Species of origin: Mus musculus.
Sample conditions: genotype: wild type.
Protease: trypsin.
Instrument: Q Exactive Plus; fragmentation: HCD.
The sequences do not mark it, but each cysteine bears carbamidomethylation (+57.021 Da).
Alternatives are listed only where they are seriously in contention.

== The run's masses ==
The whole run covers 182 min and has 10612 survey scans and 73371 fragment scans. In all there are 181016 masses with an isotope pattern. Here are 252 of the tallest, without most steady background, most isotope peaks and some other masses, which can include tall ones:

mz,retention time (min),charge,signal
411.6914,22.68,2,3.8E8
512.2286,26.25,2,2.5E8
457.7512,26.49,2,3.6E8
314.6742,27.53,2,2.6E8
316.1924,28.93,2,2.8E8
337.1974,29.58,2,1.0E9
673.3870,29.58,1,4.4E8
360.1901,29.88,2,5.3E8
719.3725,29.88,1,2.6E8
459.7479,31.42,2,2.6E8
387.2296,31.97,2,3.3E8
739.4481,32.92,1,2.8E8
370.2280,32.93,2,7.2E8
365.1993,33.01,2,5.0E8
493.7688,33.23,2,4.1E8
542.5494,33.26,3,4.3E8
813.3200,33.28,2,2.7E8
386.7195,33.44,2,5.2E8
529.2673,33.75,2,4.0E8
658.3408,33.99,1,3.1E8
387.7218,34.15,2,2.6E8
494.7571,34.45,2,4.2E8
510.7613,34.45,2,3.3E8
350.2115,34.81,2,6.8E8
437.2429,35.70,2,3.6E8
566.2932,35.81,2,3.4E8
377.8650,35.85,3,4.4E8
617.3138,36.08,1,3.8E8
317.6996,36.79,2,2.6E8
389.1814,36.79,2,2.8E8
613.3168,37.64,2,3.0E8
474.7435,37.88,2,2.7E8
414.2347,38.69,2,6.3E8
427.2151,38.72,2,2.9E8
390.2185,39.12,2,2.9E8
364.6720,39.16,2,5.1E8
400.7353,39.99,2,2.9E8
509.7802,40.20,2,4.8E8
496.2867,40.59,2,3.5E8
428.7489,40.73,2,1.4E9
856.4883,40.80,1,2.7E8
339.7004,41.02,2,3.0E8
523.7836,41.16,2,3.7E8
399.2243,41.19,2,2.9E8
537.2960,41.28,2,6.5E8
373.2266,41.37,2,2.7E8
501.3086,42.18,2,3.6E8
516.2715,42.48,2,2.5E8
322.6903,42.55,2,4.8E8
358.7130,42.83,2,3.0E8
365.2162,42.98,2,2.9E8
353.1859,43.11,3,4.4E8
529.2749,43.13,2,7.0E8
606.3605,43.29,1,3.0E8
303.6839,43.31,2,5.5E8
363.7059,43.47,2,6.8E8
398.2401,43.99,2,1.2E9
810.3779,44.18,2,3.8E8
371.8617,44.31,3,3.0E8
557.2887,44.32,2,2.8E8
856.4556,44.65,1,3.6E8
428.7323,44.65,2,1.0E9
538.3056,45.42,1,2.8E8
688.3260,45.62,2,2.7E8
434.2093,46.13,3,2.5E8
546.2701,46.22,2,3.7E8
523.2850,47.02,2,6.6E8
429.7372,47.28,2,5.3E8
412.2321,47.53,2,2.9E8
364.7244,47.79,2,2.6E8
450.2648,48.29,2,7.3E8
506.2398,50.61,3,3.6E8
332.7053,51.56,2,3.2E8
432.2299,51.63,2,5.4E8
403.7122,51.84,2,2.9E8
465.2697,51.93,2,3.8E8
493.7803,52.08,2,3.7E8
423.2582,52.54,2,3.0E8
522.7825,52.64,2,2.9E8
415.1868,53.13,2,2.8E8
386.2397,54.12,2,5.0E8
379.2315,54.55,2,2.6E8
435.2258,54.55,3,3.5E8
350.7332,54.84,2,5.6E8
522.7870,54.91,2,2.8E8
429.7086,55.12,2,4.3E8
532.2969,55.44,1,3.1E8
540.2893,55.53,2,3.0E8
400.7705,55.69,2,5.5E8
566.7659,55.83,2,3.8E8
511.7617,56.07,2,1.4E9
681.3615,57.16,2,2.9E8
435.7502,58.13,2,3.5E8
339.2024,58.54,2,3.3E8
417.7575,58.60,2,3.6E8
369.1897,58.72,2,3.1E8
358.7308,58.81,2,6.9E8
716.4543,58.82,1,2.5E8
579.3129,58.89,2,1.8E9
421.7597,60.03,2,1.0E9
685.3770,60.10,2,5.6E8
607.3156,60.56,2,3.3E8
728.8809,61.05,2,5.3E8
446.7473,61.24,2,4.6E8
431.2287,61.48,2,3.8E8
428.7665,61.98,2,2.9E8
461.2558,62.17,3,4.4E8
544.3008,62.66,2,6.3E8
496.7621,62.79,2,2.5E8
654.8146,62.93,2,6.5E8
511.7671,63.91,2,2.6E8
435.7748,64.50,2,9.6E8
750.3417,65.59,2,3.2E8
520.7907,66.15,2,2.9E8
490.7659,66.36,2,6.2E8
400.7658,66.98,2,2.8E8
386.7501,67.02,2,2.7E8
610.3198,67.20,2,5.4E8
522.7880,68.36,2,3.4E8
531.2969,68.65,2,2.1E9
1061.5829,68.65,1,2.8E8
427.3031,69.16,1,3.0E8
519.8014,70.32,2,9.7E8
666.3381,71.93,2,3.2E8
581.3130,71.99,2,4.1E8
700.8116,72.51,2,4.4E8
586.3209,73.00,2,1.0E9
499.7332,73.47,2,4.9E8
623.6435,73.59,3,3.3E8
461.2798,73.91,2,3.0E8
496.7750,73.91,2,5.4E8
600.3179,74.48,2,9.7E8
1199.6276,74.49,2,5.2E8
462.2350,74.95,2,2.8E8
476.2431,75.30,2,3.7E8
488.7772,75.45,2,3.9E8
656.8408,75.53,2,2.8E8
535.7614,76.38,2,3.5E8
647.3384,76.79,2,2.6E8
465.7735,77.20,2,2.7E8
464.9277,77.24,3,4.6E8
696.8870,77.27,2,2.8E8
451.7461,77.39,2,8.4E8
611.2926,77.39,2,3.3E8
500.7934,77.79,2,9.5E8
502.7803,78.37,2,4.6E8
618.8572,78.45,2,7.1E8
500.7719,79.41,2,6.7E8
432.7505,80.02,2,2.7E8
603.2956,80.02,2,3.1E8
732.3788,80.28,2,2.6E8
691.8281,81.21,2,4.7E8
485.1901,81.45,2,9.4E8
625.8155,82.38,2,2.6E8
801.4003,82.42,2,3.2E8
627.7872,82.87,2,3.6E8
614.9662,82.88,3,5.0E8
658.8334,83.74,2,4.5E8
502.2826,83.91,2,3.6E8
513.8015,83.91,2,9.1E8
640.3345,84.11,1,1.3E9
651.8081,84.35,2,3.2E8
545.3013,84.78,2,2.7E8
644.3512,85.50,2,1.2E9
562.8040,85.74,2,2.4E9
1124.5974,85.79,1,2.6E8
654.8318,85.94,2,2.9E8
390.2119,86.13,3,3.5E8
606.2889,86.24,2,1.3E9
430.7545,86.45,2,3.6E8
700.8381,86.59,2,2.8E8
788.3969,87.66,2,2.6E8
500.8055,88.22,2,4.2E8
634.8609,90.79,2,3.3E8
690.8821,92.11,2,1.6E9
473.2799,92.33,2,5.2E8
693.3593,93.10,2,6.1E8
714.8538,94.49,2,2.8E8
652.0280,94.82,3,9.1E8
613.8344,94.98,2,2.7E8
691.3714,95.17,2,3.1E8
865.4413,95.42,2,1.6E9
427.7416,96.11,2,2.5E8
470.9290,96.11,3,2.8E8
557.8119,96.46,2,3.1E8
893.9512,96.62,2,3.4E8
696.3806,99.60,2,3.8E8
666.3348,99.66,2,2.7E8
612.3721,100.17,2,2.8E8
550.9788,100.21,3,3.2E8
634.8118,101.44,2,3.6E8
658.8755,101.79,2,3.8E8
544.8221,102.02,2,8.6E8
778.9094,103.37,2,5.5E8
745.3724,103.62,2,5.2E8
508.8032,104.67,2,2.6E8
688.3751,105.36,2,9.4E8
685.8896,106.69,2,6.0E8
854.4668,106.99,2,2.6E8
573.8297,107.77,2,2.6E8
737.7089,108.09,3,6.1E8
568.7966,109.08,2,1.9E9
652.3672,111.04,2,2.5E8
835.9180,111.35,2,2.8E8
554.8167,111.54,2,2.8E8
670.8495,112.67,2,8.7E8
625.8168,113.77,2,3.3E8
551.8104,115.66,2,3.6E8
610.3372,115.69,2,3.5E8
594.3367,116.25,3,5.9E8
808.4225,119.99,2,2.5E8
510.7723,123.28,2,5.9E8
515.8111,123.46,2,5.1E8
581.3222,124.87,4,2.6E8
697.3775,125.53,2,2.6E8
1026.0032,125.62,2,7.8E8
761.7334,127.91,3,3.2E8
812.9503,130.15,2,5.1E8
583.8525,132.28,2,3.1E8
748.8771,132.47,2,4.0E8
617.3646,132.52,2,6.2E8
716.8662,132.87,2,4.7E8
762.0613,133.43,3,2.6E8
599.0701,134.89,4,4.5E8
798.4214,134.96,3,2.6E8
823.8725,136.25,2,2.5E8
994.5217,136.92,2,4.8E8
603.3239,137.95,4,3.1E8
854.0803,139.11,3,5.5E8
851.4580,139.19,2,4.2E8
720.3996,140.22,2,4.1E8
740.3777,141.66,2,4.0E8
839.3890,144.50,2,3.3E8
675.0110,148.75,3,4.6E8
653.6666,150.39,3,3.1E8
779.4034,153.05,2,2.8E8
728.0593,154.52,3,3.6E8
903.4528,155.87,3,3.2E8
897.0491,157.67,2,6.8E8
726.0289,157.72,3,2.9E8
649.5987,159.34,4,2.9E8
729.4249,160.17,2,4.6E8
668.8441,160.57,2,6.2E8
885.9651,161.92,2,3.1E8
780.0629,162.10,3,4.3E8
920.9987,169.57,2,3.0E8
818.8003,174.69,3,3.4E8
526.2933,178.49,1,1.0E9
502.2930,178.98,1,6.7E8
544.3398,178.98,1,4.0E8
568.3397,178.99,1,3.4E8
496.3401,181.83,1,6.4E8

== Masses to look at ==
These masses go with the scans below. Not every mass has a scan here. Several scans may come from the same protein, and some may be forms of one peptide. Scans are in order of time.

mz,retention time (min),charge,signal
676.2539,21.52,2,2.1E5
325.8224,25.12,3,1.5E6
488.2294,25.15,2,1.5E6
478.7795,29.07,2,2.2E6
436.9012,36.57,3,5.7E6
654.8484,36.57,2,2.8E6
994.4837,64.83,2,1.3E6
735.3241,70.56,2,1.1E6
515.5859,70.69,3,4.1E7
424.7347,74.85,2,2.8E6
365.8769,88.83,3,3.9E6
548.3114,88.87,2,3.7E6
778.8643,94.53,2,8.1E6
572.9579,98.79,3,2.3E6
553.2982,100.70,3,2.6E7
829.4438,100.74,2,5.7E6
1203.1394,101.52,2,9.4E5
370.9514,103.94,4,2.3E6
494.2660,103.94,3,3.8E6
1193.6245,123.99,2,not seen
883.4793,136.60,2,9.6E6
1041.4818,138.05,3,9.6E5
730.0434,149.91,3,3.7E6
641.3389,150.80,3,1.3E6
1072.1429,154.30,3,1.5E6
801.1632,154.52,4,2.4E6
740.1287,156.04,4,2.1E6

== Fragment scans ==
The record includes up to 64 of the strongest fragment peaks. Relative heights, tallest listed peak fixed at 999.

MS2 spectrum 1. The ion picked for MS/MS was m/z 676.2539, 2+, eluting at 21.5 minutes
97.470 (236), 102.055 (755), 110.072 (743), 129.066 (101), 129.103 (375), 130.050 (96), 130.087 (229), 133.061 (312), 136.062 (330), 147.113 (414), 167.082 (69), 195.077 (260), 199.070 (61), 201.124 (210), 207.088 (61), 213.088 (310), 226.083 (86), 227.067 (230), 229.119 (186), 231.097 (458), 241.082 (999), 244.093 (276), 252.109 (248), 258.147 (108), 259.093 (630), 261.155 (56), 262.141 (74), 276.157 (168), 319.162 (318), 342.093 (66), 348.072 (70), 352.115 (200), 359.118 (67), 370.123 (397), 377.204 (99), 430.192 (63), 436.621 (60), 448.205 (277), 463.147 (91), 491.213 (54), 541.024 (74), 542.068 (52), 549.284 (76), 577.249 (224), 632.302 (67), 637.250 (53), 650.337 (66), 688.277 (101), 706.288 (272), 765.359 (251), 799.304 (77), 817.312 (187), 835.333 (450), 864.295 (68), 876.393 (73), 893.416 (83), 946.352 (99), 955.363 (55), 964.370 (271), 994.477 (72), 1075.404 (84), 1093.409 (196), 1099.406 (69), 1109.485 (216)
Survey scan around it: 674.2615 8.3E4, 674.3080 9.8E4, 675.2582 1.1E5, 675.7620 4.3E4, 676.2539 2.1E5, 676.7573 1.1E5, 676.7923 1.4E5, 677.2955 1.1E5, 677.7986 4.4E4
Shortlist:
1) EEEEEEEEGDK - 0.99
Source protein: Sickle tail protein (Skt, A2AQ25)
Peak assignments: 147.113 = y1 +K; 262.141 = y2 +D; 319.162 = y3 +G; 448.205 = y4 +E; 577.249 = y5 +E; 706.288 = y6 +E; 835.333 = y7 +E; 964.370 = y8 +E; 1093.409 = y9 +E; 259.093 = b2 +EE; 129.103 = y1-H2O; 130.087 = y1-NH3; 430.192 = y4-H2O; 688.277 = y6-H2O; 817.312 = y7-H2O; 1075.404 = y9-H2O; 241.082 = b2-H2O; 370.123 = b3-H2O; 102.055 = a1; 231.097 = a2

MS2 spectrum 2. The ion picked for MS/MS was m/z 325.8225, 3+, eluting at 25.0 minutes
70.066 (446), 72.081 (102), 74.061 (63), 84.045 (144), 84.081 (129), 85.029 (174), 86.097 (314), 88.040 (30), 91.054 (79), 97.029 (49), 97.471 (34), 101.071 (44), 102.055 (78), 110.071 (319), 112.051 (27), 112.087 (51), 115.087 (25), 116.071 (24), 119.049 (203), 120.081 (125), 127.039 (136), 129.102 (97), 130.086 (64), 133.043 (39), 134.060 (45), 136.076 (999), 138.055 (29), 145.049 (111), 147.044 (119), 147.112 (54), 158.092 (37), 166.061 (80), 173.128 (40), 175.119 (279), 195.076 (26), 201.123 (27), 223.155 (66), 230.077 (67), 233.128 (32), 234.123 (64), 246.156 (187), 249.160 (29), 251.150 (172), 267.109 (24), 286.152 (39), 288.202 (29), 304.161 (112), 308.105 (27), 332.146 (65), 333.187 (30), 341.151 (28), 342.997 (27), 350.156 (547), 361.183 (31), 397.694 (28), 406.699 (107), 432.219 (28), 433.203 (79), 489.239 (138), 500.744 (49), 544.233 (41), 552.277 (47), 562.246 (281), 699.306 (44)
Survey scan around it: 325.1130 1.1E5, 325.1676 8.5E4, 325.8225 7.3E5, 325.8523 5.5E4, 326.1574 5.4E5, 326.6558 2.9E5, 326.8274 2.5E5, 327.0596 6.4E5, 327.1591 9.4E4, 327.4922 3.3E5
Shortlist:
1) YLHEEER - 0.99
Source protein: Sickle tail protein (Skt, A2AQ25)
Peak assignments: 175.119 = y1 +R; 304.161 = y2 +E; 433.203 = y3 +E; 562.246 = y4 +E; 699.306 = y5 +H; 350.156 = y5^2; 406.699 = y6^2 +L; 158.092 = y1-NH3; 286.152 = y2-H2O; 544.233 = y4-H2O; 341.151 = y5-H2O^2; 397.694 = y6-H2O^2; 249.160 = a2; 223.155 = internal LH-CO; 251.150 = internal LH; 267.109 = internal HE; 84.045 = Imm-E-H2O; 86.097 = Imm-L/I; 102.055 = Imm-E; 110.071 = Imm-H; 112.087 = Imm-R-NH3; 136.076 = Imm-Y

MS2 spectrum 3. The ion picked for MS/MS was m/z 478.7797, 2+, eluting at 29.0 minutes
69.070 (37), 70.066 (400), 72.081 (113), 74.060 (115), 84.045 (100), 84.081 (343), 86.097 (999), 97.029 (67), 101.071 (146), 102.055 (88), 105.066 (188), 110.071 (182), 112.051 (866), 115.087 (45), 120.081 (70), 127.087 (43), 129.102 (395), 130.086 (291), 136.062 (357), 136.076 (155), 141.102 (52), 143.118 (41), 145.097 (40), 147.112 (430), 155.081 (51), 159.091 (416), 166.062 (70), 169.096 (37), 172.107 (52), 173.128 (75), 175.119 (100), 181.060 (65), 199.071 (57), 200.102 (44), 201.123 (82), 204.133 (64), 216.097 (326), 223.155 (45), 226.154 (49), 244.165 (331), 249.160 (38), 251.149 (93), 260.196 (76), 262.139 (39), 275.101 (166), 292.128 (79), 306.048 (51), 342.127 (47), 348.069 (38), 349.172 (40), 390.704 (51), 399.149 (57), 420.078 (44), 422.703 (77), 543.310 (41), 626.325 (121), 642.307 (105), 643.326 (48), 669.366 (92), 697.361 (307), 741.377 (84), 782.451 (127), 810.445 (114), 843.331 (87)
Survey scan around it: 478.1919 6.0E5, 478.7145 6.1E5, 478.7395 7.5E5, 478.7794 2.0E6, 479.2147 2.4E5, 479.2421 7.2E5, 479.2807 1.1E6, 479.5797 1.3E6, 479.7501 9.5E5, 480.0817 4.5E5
Shortlist:
1) RPETAAALK - 0.90
Source protein: Small ribosomal subunit protein bS6m (Mrps6, P58064)
Peak assignments: 147.112 = y1 +K; 260.196 = y2 +L; 626.325 = b6; 697.361 = b7 +A; 810.445 = b8 +L; 129.102 = y1-H2O; 130.086 = y1-NH3; 669.366 = a7; 782.451 = a8; 70.066 = Imm-P; 74.060 = Imm-T; 84.045 = Imm-E-H2O; 84.081 = Imm-K-NH3; 86.097 = Imm-L/I; 102.055 = Imm-E

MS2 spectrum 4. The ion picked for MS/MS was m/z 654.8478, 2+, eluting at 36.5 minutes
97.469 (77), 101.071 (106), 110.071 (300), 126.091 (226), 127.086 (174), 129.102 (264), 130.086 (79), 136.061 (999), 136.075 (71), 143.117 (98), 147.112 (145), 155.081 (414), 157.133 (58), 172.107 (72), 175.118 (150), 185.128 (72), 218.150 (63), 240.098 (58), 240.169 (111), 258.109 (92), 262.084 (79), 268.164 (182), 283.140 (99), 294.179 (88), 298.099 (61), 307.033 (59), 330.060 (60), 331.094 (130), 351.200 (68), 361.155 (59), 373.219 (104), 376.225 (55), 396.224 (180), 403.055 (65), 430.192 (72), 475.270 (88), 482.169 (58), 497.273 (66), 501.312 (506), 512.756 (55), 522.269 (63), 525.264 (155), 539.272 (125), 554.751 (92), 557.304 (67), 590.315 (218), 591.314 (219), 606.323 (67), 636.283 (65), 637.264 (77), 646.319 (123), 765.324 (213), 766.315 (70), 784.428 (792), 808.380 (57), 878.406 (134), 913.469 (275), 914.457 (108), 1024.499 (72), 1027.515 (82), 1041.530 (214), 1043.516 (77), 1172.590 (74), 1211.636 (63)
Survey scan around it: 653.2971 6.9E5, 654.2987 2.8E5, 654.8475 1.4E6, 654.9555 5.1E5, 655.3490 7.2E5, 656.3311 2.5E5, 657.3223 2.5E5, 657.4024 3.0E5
Shortlist:
1) PGIQEPADKPTR - 0.99
Source protein: Protein SCAI (Scai, Q8C8N2)
Peak assignments: 175.118 = y1 +R; 373.219 = y3 +PT; 501.312 = y4 +K; 784.428 = y7 +PAD; 913.469 = y8 +E; 1041.530 = y9 +Q; 1211.636 = y11 +GI; 606.323 = y11^2; 155.081 = b2 +PG; 268.164 = b3 +I; 396.224 = b4 +Q; 525.264 = b5 +E; 808.380 = b8 +PAD; 1024.499 = y9-NH3; 512.756 = y9-NH3^2; 127.086 = a2; 240.169 = a3; 497.273 = a5; 101.071 = Imm-Q

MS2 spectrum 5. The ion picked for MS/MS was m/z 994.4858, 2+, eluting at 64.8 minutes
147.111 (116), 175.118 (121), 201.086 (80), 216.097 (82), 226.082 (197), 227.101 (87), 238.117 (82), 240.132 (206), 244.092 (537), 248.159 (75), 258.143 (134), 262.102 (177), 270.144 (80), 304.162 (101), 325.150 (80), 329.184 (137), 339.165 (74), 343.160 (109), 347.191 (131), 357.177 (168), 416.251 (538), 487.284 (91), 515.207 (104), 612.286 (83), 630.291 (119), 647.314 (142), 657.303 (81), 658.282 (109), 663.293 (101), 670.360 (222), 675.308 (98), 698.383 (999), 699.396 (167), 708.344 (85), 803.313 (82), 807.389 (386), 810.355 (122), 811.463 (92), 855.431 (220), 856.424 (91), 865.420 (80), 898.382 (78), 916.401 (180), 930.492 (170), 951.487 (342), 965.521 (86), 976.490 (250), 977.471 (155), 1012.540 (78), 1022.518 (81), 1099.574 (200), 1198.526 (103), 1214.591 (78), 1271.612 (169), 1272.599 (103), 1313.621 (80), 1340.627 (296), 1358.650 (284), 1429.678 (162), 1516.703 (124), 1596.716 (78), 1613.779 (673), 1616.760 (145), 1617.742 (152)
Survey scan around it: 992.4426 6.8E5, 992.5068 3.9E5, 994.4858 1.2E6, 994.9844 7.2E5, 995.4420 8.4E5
Shortlist:
1) SSSLPSASGDSSNLPNAPATK - 0.99
Source protein: Sickle tail protein (Skt, A2AQ25)
Peak assignments: 147.111 = y1 +K; 248.159 = y2 +T; 416.251 = y4 +PA; 487.284 = y5 +A; 698.383 = y7 +PN; 811.463 = y8 +L; 1012.540 = y10 +SN; 1099.574 = y11 +S; 1214.591 = y12 +D; 1271.612 = y13 +G; 1358.650 = y14 +S; 1429.678 = y15 +A; 1516.703 = y16 +S; 1613.779 = y17 +P; 807.389 = y17^2; 262.102 = b3 +SSS; 1340.627 = y14-H2O; 855.431 = y18-NH3^2; 244.092 = b3-H2O; 357.177 = b4-H2O; 216.097 = internal ASG; 240.132 = internal APA; 270.144 = internal PAT; 343.160 = internal PSAS; 515.207 = internal PSASGD

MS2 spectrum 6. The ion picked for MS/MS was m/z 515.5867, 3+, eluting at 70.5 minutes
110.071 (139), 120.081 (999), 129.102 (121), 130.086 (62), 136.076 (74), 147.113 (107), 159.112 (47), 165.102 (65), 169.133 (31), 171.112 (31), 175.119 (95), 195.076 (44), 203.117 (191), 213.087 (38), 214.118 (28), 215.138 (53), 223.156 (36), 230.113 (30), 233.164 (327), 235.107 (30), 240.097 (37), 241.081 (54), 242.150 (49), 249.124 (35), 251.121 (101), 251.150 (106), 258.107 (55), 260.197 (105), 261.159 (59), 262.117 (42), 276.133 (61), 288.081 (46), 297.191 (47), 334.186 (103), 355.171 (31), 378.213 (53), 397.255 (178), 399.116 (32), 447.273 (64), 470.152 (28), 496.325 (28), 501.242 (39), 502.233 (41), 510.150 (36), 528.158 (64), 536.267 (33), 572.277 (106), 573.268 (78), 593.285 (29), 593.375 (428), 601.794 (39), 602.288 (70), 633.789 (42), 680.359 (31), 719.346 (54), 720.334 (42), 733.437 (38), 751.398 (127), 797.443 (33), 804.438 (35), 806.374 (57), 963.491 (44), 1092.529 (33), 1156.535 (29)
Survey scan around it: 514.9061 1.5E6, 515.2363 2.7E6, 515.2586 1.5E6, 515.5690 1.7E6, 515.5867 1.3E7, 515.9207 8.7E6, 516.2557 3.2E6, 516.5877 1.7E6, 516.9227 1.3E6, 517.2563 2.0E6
Shortlist: unassigned

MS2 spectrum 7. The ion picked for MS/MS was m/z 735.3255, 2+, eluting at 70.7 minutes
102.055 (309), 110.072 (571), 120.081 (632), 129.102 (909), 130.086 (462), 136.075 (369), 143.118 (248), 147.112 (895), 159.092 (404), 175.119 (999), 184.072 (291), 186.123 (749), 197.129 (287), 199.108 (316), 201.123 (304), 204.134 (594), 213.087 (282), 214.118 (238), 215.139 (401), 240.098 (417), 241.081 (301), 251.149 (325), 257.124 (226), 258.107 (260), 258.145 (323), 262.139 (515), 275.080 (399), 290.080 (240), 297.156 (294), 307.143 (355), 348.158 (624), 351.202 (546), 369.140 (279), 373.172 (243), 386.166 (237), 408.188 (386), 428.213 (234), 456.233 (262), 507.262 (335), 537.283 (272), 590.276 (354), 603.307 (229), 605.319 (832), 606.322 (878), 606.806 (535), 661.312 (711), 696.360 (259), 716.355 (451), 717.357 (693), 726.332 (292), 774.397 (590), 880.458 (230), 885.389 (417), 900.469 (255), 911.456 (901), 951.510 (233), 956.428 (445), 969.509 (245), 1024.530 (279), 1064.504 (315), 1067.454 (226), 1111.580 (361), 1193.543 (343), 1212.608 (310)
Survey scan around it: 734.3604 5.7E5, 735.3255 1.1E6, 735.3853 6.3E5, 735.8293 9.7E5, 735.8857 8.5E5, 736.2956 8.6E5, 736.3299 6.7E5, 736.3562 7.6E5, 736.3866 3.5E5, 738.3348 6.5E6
Shortlist:
1) QEQQASCTWFGK - 0.99
Source protein: Peripheral plasma membrane protein CASK (Cask, O70589)
Peak assignments: 147.112 = y1 +K; 204.134 = y2 +G; 351.202 = y3 +F; 537.283 = y4 +W; 885.389 = y7 +SCT; 956.428 = y8 +A; 258.107 = b2 +QE; 386.166 = b3 +Q; 129.102 = y1-H2O; 130.086 = y1-NH3; 186.123 = y2-H2O; 1067.454 = y9-NH3; 240.098 = b2-H2O; 241.081 = b2-NH3; 369.140 = b3-NH3; 102.055 = Imm-E; 120.081 = Imm-F; 159.092 = Imm-W
Another precursor seems to contribute: SGLTSLHLAAQEDK (2+), giving 258.145 = b3; 262.139 = y2; 590.276 = y5; 661.312 = y6; 696.360 = b7; 774.397 = y7; 911.456 = y8

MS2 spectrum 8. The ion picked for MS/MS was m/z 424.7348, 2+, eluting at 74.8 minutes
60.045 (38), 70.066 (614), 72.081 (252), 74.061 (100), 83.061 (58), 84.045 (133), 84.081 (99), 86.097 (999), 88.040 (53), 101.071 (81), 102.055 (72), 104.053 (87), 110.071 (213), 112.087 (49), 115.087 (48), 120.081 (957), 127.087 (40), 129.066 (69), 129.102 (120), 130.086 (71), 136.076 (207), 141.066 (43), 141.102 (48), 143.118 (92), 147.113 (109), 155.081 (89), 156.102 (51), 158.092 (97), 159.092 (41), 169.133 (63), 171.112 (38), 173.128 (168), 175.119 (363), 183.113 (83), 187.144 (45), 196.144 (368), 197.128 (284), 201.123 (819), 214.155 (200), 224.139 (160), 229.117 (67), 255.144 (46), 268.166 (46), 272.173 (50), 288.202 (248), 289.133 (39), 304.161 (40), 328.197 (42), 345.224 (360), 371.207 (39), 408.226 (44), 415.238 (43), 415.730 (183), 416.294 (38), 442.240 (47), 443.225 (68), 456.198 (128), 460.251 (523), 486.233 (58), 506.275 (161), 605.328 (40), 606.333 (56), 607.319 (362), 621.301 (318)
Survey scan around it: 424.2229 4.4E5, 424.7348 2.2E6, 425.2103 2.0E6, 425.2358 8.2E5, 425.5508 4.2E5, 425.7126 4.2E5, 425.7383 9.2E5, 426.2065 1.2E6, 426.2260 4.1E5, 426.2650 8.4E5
Shortlist:
1) QLFN(+0.98)GLR - 0.99
Source protein: Protein SCAI (Scai, Q8C8N2)
Peak assignments: 175.119 = y1 +R; 288.202 = y2 +L; 345.224 = y3 +G; 460.251 = y4 +N(+0.98); 607.319 = y5 +F; 304.161 = y5^2; 158.092 = y1-NH3; 328.197 = y3-NH3; 442.240 = y4-H2O; 443.225 = y4-NH3; 224.139 = b2-H2O; 371.207 = b3-H2O; 486.233 = b4-H2O; 101.071 = a1; 214.155 = a2; 415.730 = parent-H2O^2; 143.118 = internal GL-CO; 171.112 = internal GL; 84.045 = Imm-Q-NH3; 86.097 = Imm-L/I; 112.087 = Imm-R-NH3; 120.081 = Imm-F

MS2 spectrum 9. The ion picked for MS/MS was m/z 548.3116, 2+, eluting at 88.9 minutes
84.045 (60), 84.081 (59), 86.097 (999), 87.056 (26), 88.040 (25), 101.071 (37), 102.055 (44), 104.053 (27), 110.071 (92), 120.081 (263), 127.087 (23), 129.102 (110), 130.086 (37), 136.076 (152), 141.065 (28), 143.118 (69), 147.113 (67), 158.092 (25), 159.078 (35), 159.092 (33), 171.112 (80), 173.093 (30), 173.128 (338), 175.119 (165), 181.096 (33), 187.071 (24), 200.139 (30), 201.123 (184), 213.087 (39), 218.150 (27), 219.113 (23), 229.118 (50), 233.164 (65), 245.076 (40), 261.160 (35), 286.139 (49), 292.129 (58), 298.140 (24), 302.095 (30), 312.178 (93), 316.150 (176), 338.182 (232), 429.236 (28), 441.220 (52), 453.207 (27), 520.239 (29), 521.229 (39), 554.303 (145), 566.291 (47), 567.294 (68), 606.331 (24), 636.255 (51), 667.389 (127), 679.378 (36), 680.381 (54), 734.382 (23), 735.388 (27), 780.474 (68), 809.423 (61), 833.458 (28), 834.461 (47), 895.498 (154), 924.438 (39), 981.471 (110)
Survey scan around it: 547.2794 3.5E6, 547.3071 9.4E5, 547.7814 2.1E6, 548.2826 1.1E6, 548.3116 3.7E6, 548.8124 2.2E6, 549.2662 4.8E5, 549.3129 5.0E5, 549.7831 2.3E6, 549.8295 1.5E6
Shortlist:
1) SLDLLLEHR - 0.99
Source protein: ADP-ribose glycohydrolase MACROD1 (Macrod1, Q922B1)
Peak assignments: 175.119 = y1 +R; 312.178 = y2 +H; 441.220 = y3 +E; 554.303 = y4 +L; 667.389 = y5 +L; 780.474 = y6 +L; 895.498 = y7 +D; 201.123 = b2 +SL; 316.150 = b3 +D; 429.236 = b4 +L; 158.092 = y1-NH3; 298.140 = b3-H2O; 173.128 = a2; 229.118 = internal LD; 84.045 = Imm-E-H2O; 86.097 = Imm-L/I; 88.040 = Imm-D; 102.055 = Imm-E; 110.071 = Imm-H

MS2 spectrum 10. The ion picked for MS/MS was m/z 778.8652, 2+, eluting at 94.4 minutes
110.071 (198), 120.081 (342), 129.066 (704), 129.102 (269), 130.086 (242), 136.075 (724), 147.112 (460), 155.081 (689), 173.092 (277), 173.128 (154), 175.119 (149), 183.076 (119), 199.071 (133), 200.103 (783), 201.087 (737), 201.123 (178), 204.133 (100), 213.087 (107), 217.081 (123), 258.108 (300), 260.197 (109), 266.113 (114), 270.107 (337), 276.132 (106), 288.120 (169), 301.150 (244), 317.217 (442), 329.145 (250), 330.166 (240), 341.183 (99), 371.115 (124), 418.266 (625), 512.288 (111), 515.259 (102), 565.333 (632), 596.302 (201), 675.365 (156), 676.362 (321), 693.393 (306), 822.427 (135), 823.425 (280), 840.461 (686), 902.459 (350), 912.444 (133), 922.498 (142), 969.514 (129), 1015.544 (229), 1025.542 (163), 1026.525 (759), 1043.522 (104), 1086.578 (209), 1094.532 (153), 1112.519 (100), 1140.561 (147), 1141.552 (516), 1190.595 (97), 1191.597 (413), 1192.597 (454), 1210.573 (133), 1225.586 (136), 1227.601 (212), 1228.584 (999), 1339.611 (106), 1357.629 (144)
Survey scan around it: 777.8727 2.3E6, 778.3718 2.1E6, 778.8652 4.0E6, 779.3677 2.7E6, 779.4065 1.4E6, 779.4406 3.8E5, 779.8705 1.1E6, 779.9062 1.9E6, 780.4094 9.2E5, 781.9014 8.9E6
Shortlist:
1) AGAESDGQ(+0.98)FQFTGIK - 0.98
Source protein: ATP synthase F(0) complex subunit k, mitochondrial (Atp5mk, Q78IK2)
Peak assignments: 147.112 = y1 +K; 260.197 = y2 +I; 317.217 = y3 +G; 418.266 = y4 +T; 565.333 = y5 +F; 693.393 = y6 +Q; 840.461 = y7 +F; 1026.525 = y9 +GQ(+0.98); 1141.552 = y10 +D; 1228.584 = y11 +S; 1357.629 = y12 +E; 129.066 = b2 +AG; 200.103 = b3 +A; 329.145 = b4 +E; 129.102 = y1-H2O; 130.086 = y1-NH3; 676.362 = y6-NH3; 1210.573 = y11-H2O; 1339.611 = y12-H2O; 301.150 = a4; 173.092 = internal AE-CO; 183.076 = internal AE-H2O; 199.071 = internal ES-H2O; 201.087 = internal AE; 217.081 = internal ES; 258.108 = internal GAE; 270.107 = internal AES-H2O; 276.132 = internal FQ; 288.120 = internal AES; 120.081 = Imm-F

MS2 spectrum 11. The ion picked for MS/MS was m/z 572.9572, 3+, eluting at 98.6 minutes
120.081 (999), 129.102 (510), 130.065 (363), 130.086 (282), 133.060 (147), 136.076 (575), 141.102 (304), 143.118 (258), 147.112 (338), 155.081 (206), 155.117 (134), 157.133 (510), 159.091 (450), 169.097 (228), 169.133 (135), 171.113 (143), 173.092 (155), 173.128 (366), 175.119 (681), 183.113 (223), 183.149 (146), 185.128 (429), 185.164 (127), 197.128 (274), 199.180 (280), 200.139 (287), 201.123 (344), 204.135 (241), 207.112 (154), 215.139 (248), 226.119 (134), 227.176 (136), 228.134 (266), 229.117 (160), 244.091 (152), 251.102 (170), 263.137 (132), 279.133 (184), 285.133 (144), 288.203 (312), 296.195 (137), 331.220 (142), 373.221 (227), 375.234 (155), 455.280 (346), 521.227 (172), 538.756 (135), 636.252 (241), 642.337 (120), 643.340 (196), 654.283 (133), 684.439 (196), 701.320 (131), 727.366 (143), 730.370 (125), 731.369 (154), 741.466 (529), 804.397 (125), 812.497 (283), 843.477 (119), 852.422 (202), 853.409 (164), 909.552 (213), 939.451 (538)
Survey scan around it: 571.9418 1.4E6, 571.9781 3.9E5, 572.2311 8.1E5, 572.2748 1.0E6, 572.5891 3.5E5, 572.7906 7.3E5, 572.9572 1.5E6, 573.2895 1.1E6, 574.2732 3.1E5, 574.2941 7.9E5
Shortlist:
1) LALLDN(+0.98)HSSEFNVTR - 0.65
Source protein: Lon protease homolog, mitochondrial (Lonp1, Q8CGK3), if the peptide is right
Peak assignments: 175.119 = y1 +R; 375.234 = y3 +VT; 852.422 = y7; 939.451 = y8 +S; 538.756 = y9^2 +H; 185.128 = b2 +LA; 701.320 = y12-H2O^2; 157.133 = a2; 120.081 = Imm-F

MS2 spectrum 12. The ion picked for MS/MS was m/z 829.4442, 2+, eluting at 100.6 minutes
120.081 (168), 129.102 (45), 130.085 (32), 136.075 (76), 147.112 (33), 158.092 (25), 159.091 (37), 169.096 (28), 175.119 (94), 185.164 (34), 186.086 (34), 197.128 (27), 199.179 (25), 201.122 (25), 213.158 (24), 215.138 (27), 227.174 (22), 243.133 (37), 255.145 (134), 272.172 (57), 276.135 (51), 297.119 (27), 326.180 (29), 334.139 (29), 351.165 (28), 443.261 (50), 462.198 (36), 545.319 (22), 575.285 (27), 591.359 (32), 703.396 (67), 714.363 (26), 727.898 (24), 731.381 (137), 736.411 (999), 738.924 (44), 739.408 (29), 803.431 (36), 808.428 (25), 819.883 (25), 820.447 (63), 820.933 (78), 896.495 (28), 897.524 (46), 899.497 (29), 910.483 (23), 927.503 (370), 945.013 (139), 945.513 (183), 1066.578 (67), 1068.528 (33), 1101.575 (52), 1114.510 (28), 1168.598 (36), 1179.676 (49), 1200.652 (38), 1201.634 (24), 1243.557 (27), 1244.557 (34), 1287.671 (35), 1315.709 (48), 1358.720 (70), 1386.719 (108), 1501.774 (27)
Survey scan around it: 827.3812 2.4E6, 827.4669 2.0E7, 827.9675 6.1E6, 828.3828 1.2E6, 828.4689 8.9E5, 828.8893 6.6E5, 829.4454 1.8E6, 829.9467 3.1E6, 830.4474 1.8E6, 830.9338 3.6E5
Shortlist:
1) ADFQLRPVPSGFAPR - 0.99
Source protein: Protein tweety homolog 1 (Ttyh1, Q9D3A9)
Peak assignments: 175.119 = y1 +R; 272.172 = y2 +P; 736.411 = y13^2; 334.139 = b3 +ADF; 462.198 = b4 +Q; 575.285 = b5 +L; 731.381 = b6 +R; 927.503 = b8 +PV; 1168.598 = b11 +PSG; 1386.719 = b13 +FA; 158.092 = y1-NH3; 255.145 = y2-NH3; 326.180 = y3-NH3; 1066.578 = y10-NH3; 727.898 = y13-NH3^2; 714.363 = b6-NH3; 910.483 = b8-NH3; 1358.720 = a13; 820.447 = parent-H2O^2; 820.933 = parent-NH3^2; 169.096 = internal AP; 197.128 = internal PV; 276.135 = internal FQ; 545.319 = internal FQLR; 120.081 = Imm-F

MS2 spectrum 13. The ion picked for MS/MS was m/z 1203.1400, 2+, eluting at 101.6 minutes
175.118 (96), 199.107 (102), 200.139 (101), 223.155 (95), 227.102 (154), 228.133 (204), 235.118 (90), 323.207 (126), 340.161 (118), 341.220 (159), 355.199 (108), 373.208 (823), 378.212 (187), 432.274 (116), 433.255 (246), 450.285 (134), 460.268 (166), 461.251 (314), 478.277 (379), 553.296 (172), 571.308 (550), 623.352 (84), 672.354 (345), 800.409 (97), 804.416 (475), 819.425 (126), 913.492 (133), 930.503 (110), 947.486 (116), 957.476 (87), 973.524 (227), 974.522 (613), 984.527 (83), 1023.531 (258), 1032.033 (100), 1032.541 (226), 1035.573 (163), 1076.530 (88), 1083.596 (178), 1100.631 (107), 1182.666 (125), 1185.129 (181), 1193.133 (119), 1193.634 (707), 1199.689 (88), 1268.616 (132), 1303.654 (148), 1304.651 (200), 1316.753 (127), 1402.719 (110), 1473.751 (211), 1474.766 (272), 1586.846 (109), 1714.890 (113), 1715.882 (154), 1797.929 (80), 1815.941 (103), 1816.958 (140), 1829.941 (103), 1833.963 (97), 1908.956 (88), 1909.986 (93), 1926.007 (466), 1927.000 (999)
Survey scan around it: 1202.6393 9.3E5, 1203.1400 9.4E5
Shortlist:
1) (-17.03)-QVIRPNQIAVVQEQFTPTPEK - 0.99
Source protein: a variant or close relative of Citramalyl-CoA lyase, mitochondrial (Clybl, Q8R4N0)
Peak assignments: 373.208 = y3 +PEK; 571.308 = y5 +PT; 672.354 = y6 +T; 819.425 = y7 +F; 947.486 = y8 +Q; 1076.530 = y9 +E; 1303.654 = y11 +VQ; 1402.719 = y12 +V; 1473.751 = y13 +A; 1714.890 = y15 +QI; 1926.007 = y17 +PN; 1586.846 = b14; 355.199 = y3-H2O; 553.296 = y5-H2O; 1908.956 = y17-NH3; 1032.541 = y18-H2O^2; 1816.958 = b16-H2O; 340.161 = internal PNQ; 623.352 = internal PNQIAV; 1304.651 = y11 iso1; 1474.766 = y13 iso1; 1715.882 = y15 iso1; 1927.000 = y17 iso1

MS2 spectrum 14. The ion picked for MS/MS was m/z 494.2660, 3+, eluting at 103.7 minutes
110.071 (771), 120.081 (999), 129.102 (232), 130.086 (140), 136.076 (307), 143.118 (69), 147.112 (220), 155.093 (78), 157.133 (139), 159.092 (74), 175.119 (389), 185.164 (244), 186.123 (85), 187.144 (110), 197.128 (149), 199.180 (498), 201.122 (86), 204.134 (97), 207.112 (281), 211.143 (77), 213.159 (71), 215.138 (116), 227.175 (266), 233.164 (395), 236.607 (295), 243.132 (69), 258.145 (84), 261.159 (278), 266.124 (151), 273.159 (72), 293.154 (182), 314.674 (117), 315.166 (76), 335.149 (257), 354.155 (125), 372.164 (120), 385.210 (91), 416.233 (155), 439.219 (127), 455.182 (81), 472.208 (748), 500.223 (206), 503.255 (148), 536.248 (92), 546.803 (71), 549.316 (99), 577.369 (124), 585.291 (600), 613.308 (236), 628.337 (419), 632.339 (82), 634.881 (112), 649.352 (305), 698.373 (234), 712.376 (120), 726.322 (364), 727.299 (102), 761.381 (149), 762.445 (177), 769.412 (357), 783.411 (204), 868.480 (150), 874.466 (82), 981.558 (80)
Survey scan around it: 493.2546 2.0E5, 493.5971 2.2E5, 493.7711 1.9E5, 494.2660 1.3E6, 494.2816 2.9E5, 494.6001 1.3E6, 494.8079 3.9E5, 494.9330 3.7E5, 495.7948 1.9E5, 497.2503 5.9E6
Shortlist:
1) SFHQLVALLHCR - 0.99
Source protein: Protein tweety homolog 1 (Ttyh1, Q9D3A9)
Peak assignments: 175.119 = y1 +R; 335.149 = y2 +C; 472.208 = y3 +H; 236.607 = y3^2; 585.291 = y4 +L; 698.373 = y5 +L; 769.412 = y6 +A; 385.210 = y6^2; 868.480 = y7 +V; 981.558 = y8 +L; 416.233 = y10^3 +HQ; 372.164 = b3 +SFH; 500.223 = b4 +Q; 613.308 = b5 +L; 712.376 = b6 +V; 783.411 = b7 +A; 455.182 = y3-NH3; 546.803 = y9-NH3^2; 354.155 = b3-H2O; 207.112 = a2; 185.164 = internal LV-CO; 199.180 = internal LL-CO; 213.159 = internal LV; 227.175 = internal LL; 266.124 = internal HQ; 110.071 = Imm-H; 120.081 = Imm-F

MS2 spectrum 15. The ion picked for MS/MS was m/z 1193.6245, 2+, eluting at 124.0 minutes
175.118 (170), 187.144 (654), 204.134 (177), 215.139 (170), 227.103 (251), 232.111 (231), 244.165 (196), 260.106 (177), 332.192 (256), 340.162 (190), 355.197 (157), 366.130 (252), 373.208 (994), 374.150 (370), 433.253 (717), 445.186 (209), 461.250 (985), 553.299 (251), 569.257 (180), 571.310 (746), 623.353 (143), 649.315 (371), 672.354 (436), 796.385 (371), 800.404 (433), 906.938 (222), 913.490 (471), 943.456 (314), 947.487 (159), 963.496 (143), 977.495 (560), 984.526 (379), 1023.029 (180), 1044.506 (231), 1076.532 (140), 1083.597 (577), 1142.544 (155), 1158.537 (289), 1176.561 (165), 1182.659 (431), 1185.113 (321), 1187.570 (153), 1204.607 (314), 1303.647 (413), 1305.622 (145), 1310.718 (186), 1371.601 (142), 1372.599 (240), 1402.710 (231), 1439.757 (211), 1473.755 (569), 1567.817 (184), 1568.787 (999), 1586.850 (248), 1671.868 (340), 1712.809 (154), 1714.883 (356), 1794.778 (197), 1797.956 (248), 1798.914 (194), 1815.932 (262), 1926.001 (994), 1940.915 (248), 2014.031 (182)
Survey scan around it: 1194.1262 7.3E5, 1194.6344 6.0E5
Shortlist:
1) (-17.03)-QVIHPNQIAVVQEQFTPTPEK - 0.99
Source protein: Citramalyl-CoA lyase, mitochondrial (Clybl, Q8R4N0)
Peak assignments: 373.208 = y3 +PEK; 571.310 = y5 +PT; 947.487 = y8 +QFT; 1076.532 = y9 +E; 1204.607 = y10 +Q; 1303.647 = y11 +V; 1402.710 = y12 +V; 1473.755 = y13 +A; 1586.850 = y14 +I; 1926.001 = y17 +PNQ; 963.496 = y17^2; 461.250 = b4; 672.354 = b6 +PN; 800.404 = b7 +Q; 913.490 = b8 +I; 984.526 = b9 +A; 1083.597 = b10 +V; 1182.659 = b11 +V; 1310.718 = b12 +Q; 1439.757 = b13 +E; 1567.817 = b14 +Q; 1714.883 = b15 +F; 1815.932 = b16 +T; 2014.031 = b18 +PT; 355.197 = y3-H2O; 553.299 = y5-H2O; 1187.570 = y10-NH3; 1023.029 = y18-H2O^2; 1797.956 = b16-H2O; 1798.914 = b16-NH3; 433.253 = a4; 1185.113 = parent-NH3^2; 227.103 = internal PE; 340.162 = internal PNQ; 623.353 = internal PNQIAV

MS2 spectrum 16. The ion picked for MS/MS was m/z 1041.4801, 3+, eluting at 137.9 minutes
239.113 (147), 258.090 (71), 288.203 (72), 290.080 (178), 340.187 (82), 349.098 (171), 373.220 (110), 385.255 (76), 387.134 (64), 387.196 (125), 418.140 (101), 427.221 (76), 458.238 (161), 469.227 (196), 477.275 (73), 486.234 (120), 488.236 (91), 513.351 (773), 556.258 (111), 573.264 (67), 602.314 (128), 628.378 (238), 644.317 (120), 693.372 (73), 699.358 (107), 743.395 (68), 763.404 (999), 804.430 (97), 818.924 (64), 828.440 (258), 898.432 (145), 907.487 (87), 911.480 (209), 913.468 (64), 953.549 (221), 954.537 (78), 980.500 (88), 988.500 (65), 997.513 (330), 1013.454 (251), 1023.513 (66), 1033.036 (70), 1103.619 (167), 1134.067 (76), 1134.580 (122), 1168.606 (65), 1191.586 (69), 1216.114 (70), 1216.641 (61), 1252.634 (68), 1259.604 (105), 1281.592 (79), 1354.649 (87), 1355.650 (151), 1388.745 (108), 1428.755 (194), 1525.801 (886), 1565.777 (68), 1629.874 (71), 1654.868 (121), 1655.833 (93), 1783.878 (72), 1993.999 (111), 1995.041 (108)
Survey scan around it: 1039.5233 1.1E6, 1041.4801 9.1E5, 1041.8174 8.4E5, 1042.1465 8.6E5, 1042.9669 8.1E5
Shortlist:
1) GMCEQSYWSPLEEPPYQSPLDDPLRK - 0.90
Source protein: Tetratricopeptide repeat protein 7B (Ttc7b, E9Q6P5)
Peak assignments: 513.351 = y4; 628.378 = y5 +D; 743.395 = y6 +D; 953.549 = y8 +PL; 477.275 = y8^2; 1428.755 = y12; 1525.801 = y13 +P; 763.404 = y13^2; 1654.868 = y14 +E; 1783.878 = y15 +E; 1993.999 = y17 +PL; 997.513 = y17^2; 1134.067 = y19^2 +WS; 349.098 = b3 +GMC; 818.924 = y14-H2O^2; 988.500 = y17-H2O^2; 290.080 = internal CE; 340.187 = internal PLE; 418.140 = internal CEQ; 427.221 = internal SPLE; 469.227 = internal PLEE; 486.234 = internal PPYQ; 573.264 = internal PPYQS

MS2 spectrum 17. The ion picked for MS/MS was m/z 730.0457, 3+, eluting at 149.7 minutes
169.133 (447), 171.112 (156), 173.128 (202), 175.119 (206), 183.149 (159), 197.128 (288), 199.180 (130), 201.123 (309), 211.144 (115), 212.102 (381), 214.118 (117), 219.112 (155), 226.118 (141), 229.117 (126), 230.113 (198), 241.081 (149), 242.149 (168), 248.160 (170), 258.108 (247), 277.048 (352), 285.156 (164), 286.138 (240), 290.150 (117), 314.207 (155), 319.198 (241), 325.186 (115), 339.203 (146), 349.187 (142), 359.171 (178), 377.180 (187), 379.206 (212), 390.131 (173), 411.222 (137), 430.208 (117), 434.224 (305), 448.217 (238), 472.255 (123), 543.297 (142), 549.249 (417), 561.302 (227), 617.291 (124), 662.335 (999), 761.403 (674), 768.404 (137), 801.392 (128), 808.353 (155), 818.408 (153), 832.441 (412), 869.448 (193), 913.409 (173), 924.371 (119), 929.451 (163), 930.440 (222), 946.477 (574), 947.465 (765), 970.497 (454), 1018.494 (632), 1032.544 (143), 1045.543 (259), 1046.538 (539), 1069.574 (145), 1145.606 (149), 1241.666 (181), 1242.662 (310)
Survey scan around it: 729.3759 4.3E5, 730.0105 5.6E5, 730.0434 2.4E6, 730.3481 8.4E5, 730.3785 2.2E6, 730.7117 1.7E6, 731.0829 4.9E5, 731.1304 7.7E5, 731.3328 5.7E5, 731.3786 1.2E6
Shortlist:
1) ASAFALQEQPVVN(+0.98)AVIDDATK - 0.98
Source protein: Dihydrolipoyllysine-residue succinyltransferase component of 2-oxoglutarate dehydrogenase complex, mitochondrial (Dlst, Q9D2G2)
Peak assignments: 248.160 = y2 +TK; 319.198 = y3 +A; 434.224 = y4 +D; 549.249 = y5 +D; 662.335 = y6 +I; 761.403 = y7 +V; 832.441 = y8 +A; 947.465 = y9 +N(+0.98); 1046.538 = y10 +V; 1145.606 = y11 +V; 1242.662 = y12 +P; 230.113 = b3 +ASA; 377.180 = b4 +F; 448.217 = b5 +A; 561.302 = b6 +L; 818.408 = b8 +QE; 1241.666 = b12; 930.440 = y9-NH3; 212.102 = b3-H2O; 359.171 = b4-H2O; 430.208 = b5-H2O; 543.297 = b6-H2O; 349.187 = a4; 169.133 = internal PV-CO; 171.112 = internal AV; 197.128 = internal PV; 201.123 = internal ID-CO; 219.112 = internal AF; 226.118 = internal QP; 229.117 = internal ID; 242.149 = internal LQ; 258.108 = internal QE; 286.138 = internal VN(+0.98)A; 290.150 = internal AFA; 325.186 = internal QPV; 411.222 = internal PVVN(+0.98)

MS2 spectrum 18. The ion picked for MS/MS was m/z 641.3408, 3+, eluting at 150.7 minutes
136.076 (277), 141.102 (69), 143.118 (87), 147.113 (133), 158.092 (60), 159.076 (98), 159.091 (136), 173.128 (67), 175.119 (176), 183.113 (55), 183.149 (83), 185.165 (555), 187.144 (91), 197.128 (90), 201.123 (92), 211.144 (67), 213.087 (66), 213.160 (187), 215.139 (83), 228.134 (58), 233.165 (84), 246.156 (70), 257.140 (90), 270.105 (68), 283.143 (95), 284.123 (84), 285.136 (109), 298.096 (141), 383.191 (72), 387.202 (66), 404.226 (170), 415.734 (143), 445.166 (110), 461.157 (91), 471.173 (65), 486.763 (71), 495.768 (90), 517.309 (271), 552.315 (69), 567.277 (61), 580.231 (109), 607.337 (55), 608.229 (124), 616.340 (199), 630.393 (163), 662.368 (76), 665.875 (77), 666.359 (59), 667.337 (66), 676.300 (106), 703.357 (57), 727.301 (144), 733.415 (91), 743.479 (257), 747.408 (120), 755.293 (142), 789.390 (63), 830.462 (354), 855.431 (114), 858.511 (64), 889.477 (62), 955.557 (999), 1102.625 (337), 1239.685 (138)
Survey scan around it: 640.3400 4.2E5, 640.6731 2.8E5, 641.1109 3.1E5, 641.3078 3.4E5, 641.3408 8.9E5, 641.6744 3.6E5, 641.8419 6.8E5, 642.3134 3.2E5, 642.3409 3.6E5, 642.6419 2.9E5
Shortlist:
1) VLFYCHFPDLLLTQR - 0.99
Source protein: Alpha-1,3/1,6-mannosyltransferase ALG2 (Alg2, Q9DBE8)
Peak assignments: 175.119 = y1 +R; 404.226 = y3 +TQ; 517.309 = y4 +L; 630.393 = y5 +L; 743.479 = y6 +L; 858.511 = y7 +D; 955.557 = y8 +P; 1102.625 = y9 +F; 1239.685 = y10 +H; 855.431 = y13^2 +FYC; 213.160 = b2 +VL; 703.357 = b11^2; 158.092 = y1-NH3; 387.202 = y3-NH3; 185.165 = a2; 187.144 = internal LT-CO; 197.128 = internal LT-H2O; 213.087 = internal PD; 215.139 = internal LT; 257.140 = internal HF-CO; 285.136 = internal HF; 298.096 = internal CH; 445.166 = internal CHF; 461.157 = internal YCH; 471.173 = internal FYC; 608.229 = internal FYCH; 136.076 = Imm-Y

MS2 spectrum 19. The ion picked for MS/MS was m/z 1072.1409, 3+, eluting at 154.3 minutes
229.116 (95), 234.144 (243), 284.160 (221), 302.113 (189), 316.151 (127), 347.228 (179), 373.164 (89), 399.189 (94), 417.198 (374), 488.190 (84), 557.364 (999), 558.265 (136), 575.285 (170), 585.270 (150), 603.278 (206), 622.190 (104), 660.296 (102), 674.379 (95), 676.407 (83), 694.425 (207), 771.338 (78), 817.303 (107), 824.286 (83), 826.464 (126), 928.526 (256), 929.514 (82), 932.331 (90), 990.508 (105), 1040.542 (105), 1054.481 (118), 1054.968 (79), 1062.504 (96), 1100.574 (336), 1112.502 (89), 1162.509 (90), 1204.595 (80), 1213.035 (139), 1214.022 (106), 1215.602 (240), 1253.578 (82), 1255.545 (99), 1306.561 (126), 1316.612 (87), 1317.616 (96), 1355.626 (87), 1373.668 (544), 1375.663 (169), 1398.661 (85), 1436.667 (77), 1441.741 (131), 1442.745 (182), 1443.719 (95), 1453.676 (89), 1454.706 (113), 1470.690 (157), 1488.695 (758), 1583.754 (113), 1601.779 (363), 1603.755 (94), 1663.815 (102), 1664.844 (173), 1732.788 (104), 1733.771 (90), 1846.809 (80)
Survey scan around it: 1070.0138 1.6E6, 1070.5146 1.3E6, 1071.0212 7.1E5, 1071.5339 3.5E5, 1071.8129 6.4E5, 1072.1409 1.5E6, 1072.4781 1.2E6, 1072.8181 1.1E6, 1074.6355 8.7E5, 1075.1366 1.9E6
Shortlist:
1) TSLDWWTTDTCNMIN(+0.98)GTDGDSFHPLISK selected as M+1 - 0.90
Source protein: Lysosome membrane protein 2 (Scarb2, O35114)
Peak assignments: 234.144 = y2 +SK; 347.228 = y3 +I; 557.364 = y5 +PL; 694.425 = y6 +H; 928.526 = y8 +SF; 1100.574 = y10 +GD; 1215.602 = y11 +D; 1373.668 = y13 +GT; 1488.695 = y14 +N(+0.98); 1601.779 = y15 +I; 1054.481 = y19^2; 1162.509 = y21^2 +TD; 1213.035 = y22^2 +T; 417.198 = b4; 603.278 = b5 +W; 676.407 = y6-H2O; 1470.690 = y14-H2O; 284.160 = b3-H2O; 399.189 = b4-H2O; 585.270 = b5-H2O; 771.338 = b6-H2O; 575.285 = a5; 229.116 = internal LD; 302.113 = internal DW; 316.151 = internal SLD; 373.164 = internal WW; 488.190 = internal DWW

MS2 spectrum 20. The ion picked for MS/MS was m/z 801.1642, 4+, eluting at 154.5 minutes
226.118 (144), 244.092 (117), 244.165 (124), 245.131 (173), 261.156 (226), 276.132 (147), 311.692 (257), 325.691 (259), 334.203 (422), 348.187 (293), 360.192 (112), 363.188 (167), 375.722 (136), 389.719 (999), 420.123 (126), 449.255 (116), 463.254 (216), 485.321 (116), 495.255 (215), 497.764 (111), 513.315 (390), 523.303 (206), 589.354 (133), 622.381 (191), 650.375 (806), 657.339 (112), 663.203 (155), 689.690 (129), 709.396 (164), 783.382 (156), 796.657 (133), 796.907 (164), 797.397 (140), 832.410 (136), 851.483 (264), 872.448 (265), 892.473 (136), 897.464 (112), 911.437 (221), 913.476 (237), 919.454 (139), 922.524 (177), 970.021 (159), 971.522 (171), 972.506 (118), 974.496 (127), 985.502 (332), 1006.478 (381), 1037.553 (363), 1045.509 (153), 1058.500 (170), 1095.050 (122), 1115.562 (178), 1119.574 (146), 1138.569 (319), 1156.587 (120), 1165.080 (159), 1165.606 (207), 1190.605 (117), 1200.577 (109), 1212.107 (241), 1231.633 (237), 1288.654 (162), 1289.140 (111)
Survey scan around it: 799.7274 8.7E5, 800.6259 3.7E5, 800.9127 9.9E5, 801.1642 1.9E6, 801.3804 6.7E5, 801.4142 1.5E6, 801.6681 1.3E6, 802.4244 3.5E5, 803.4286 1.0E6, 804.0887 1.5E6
Shortlist:
1) SRGVLHQFSGTETNRIWPYVYTLFSNK selected as M+1 - 0.99
Source protein: Adenylate kinase 4, mitochondrial (Ak4, Q9WUR9)
Peak assignments: 261.156 = y2 +NK; 348.187 = y3 +S; 495.255 = y4 +F; 709.396 = y6 +TL; 872.448 = y7 +Y; 971.522 = y8 +V; 1231.633 = y10 +PY; 1095.050 = y18^2; 1138.569 = y19^2 +S; 1212.107 = y20^2 +F; 513.315 = b5; 650.375 = b6 +H; 325.691 = b6^2; 389.719 = b7^2 +Q; 463.254 = b8^2 +F; 892.473 = b16^2; 985.502 = b17^2 +W; 657.339 = b17^3; 689.690 = b18^3 +P; 1115.562 = b19^2 +Y; 497.764 = b9-H2O^2; 1156.587 = b20-NH3^2; 485.321 = a5; 622.381 = a6; 796.657 = parent-NH3^4; 276.132 = internal QF; 360.192 = internal PYV; 796.907 = parent-NH3^4 iso1

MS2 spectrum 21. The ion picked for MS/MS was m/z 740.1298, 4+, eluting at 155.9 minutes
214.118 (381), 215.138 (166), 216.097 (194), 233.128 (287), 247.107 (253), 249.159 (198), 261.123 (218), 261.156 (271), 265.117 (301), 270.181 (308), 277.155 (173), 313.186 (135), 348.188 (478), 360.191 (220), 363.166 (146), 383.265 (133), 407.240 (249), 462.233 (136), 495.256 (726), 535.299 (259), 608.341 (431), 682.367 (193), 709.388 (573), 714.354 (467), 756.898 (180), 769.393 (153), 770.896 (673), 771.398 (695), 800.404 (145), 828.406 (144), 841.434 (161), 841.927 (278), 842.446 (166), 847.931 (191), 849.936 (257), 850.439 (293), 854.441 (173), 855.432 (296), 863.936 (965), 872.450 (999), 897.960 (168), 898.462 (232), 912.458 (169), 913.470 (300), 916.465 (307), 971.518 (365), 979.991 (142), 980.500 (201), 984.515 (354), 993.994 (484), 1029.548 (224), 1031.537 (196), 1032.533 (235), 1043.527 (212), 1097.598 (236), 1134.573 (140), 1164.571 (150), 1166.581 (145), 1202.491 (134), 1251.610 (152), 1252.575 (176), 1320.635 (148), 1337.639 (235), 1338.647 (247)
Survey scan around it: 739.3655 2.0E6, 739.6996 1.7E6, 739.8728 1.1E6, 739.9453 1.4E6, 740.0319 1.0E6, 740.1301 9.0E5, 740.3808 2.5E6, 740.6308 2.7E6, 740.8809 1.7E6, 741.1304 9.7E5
Shortlist:
1) GVLHQFSGTETNRIWPYVYTLFSNK - 0.99
Source protein: Adenylate kinase 4, mitochondrial (Ak4, Q9WUR9)
Peak assignments: 261.156 = y2 +NK; 348.188 = y3 +S; 495.256 = y4 +F; 608.341 = y5 +L; 709.388 = y6 +T; 872.450 = y7 +Y; 971.518 = y8 +V; 1134.573 = y9 +Y; 270.181 = b3 +GVL; 407.240 = b4 +H; 535.299 = b5 +Q; 682.367 = b6 +F; 769.393 = b7 +S; 714.354 = b13^2; 770.896 = b14^2 +I; 863.936 = b15^2 +W; 912.458 = b16^2 +P; 993.994 = b17^2 +Y; 1043.527 = b18^2 +V; 854.441 = y7-H2O; 756.898 = y12-H2O^2; 1166.581 = b20-H2O^2; 215.138 = internal TL; 216.097 = internal TN; 233.128 = internal PY-CO; 247.107 = internal YT-H2O; 261.123 = internal PY; 265.117 = internal YT; 360.191 = internal PYV; 363.166 = internal QFS; 462.233 = internal LFSN; 771.398 = b14^2 iso1

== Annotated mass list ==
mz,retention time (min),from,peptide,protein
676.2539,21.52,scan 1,EEEEEEEEGDK,Skt
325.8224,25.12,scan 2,YLHEEER,Skt
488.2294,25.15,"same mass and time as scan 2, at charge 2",YLHEEER,Skt
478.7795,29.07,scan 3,RPETAAALK,Mrps6
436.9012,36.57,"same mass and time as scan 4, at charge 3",PGIQEPADKPTR,Scai
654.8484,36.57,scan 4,PGIQEPADKPTR,Scai
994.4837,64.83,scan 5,SSSLPSASGDSSNLPNAPATK,Skt
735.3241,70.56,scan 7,QEQQASCTWFGK,Cask
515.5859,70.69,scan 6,unassigned,-
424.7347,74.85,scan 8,QLFN(+0.98)GLR,Scai
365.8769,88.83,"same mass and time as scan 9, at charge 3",SLDLLLEHR,Macrod1
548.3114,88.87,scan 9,SLDLLLEHR,Macrod1
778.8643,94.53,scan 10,AGAESDGQ(+0.98)FQFTGIK,Atp5mk
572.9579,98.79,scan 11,LALLDN(+0.98)HSSEFNVTR (uncertain),"Lonp1, if the peptide is right"
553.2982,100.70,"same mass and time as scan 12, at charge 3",ADFQLRPVPSGFAPR,Ttyh1
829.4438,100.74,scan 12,ADFQLRPVPSGFAPR,Ttyh1
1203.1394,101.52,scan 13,(-17.03)-QVIRPNQIAVVQEQFTPTPEK,a variant or close relative of Clybl
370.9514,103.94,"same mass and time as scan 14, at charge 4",SFHQLVALLHCR,Ttyh1
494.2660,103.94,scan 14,SFHQLVALLHCR,Ttyh1
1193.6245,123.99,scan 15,(-17.03)-QVIHPNQIAVVQEQFTPTPEK,Clybl
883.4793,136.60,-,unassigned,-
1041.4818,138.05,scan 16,GMCEQSYWSPLEEPPYQSPLDDPLRK,Ttc7b
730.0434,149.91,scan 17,ASAFALQEQPVVN(+0.98)AVIDDATK,Dlst
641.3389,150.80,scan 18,VLFYCHFPDLLLTQR,Alg2
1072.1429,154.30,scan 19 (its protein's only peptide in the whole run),TSLDWWTTDTCNMIN(+0.98)GTDGDSFHPLISK selected as M+1,Scarb2 (rests on one peptide)
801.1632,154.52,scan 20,SRGVLHQFSGTETNRIWPYVYTLFSNK selected as M+1,Ak4
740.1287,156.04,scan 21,GVLHQFSGTETNRIWPYVYTLFSNK,Ak4

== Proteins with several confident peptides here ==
- Scans 1, 2 and 5: 3 peptides of Sickle tail protein (Skt, A2AQ25). These scans cover residues 714-720, 1124-1134 and 1814-1834 of its 1946 residues.
- Scans 4 and 8: 2 peptides of Protein SCAI (Scai, Q8C8N2). These scans cover residues 71-77 and 318-329 of its 606 residues.
- Scans 12 and 14: 2 peptides of Protein tweety homolog 1 (Ttyh1, Q9D3A9). These scans cover residues 22-36 and 360-371 of its 450 residues.
- Scans 13 and 15: 2 peptides of Citramalyl-CoA lyase, mitochondrial (Clybl, Q8R4N0) or of its close relatives.
- Scans 20 and 21: 2 peptides of Adenylate kinase 4, mitochondrial (Ak4, Q9WUR9). These scans cover residues 187-213 of its 223 residues.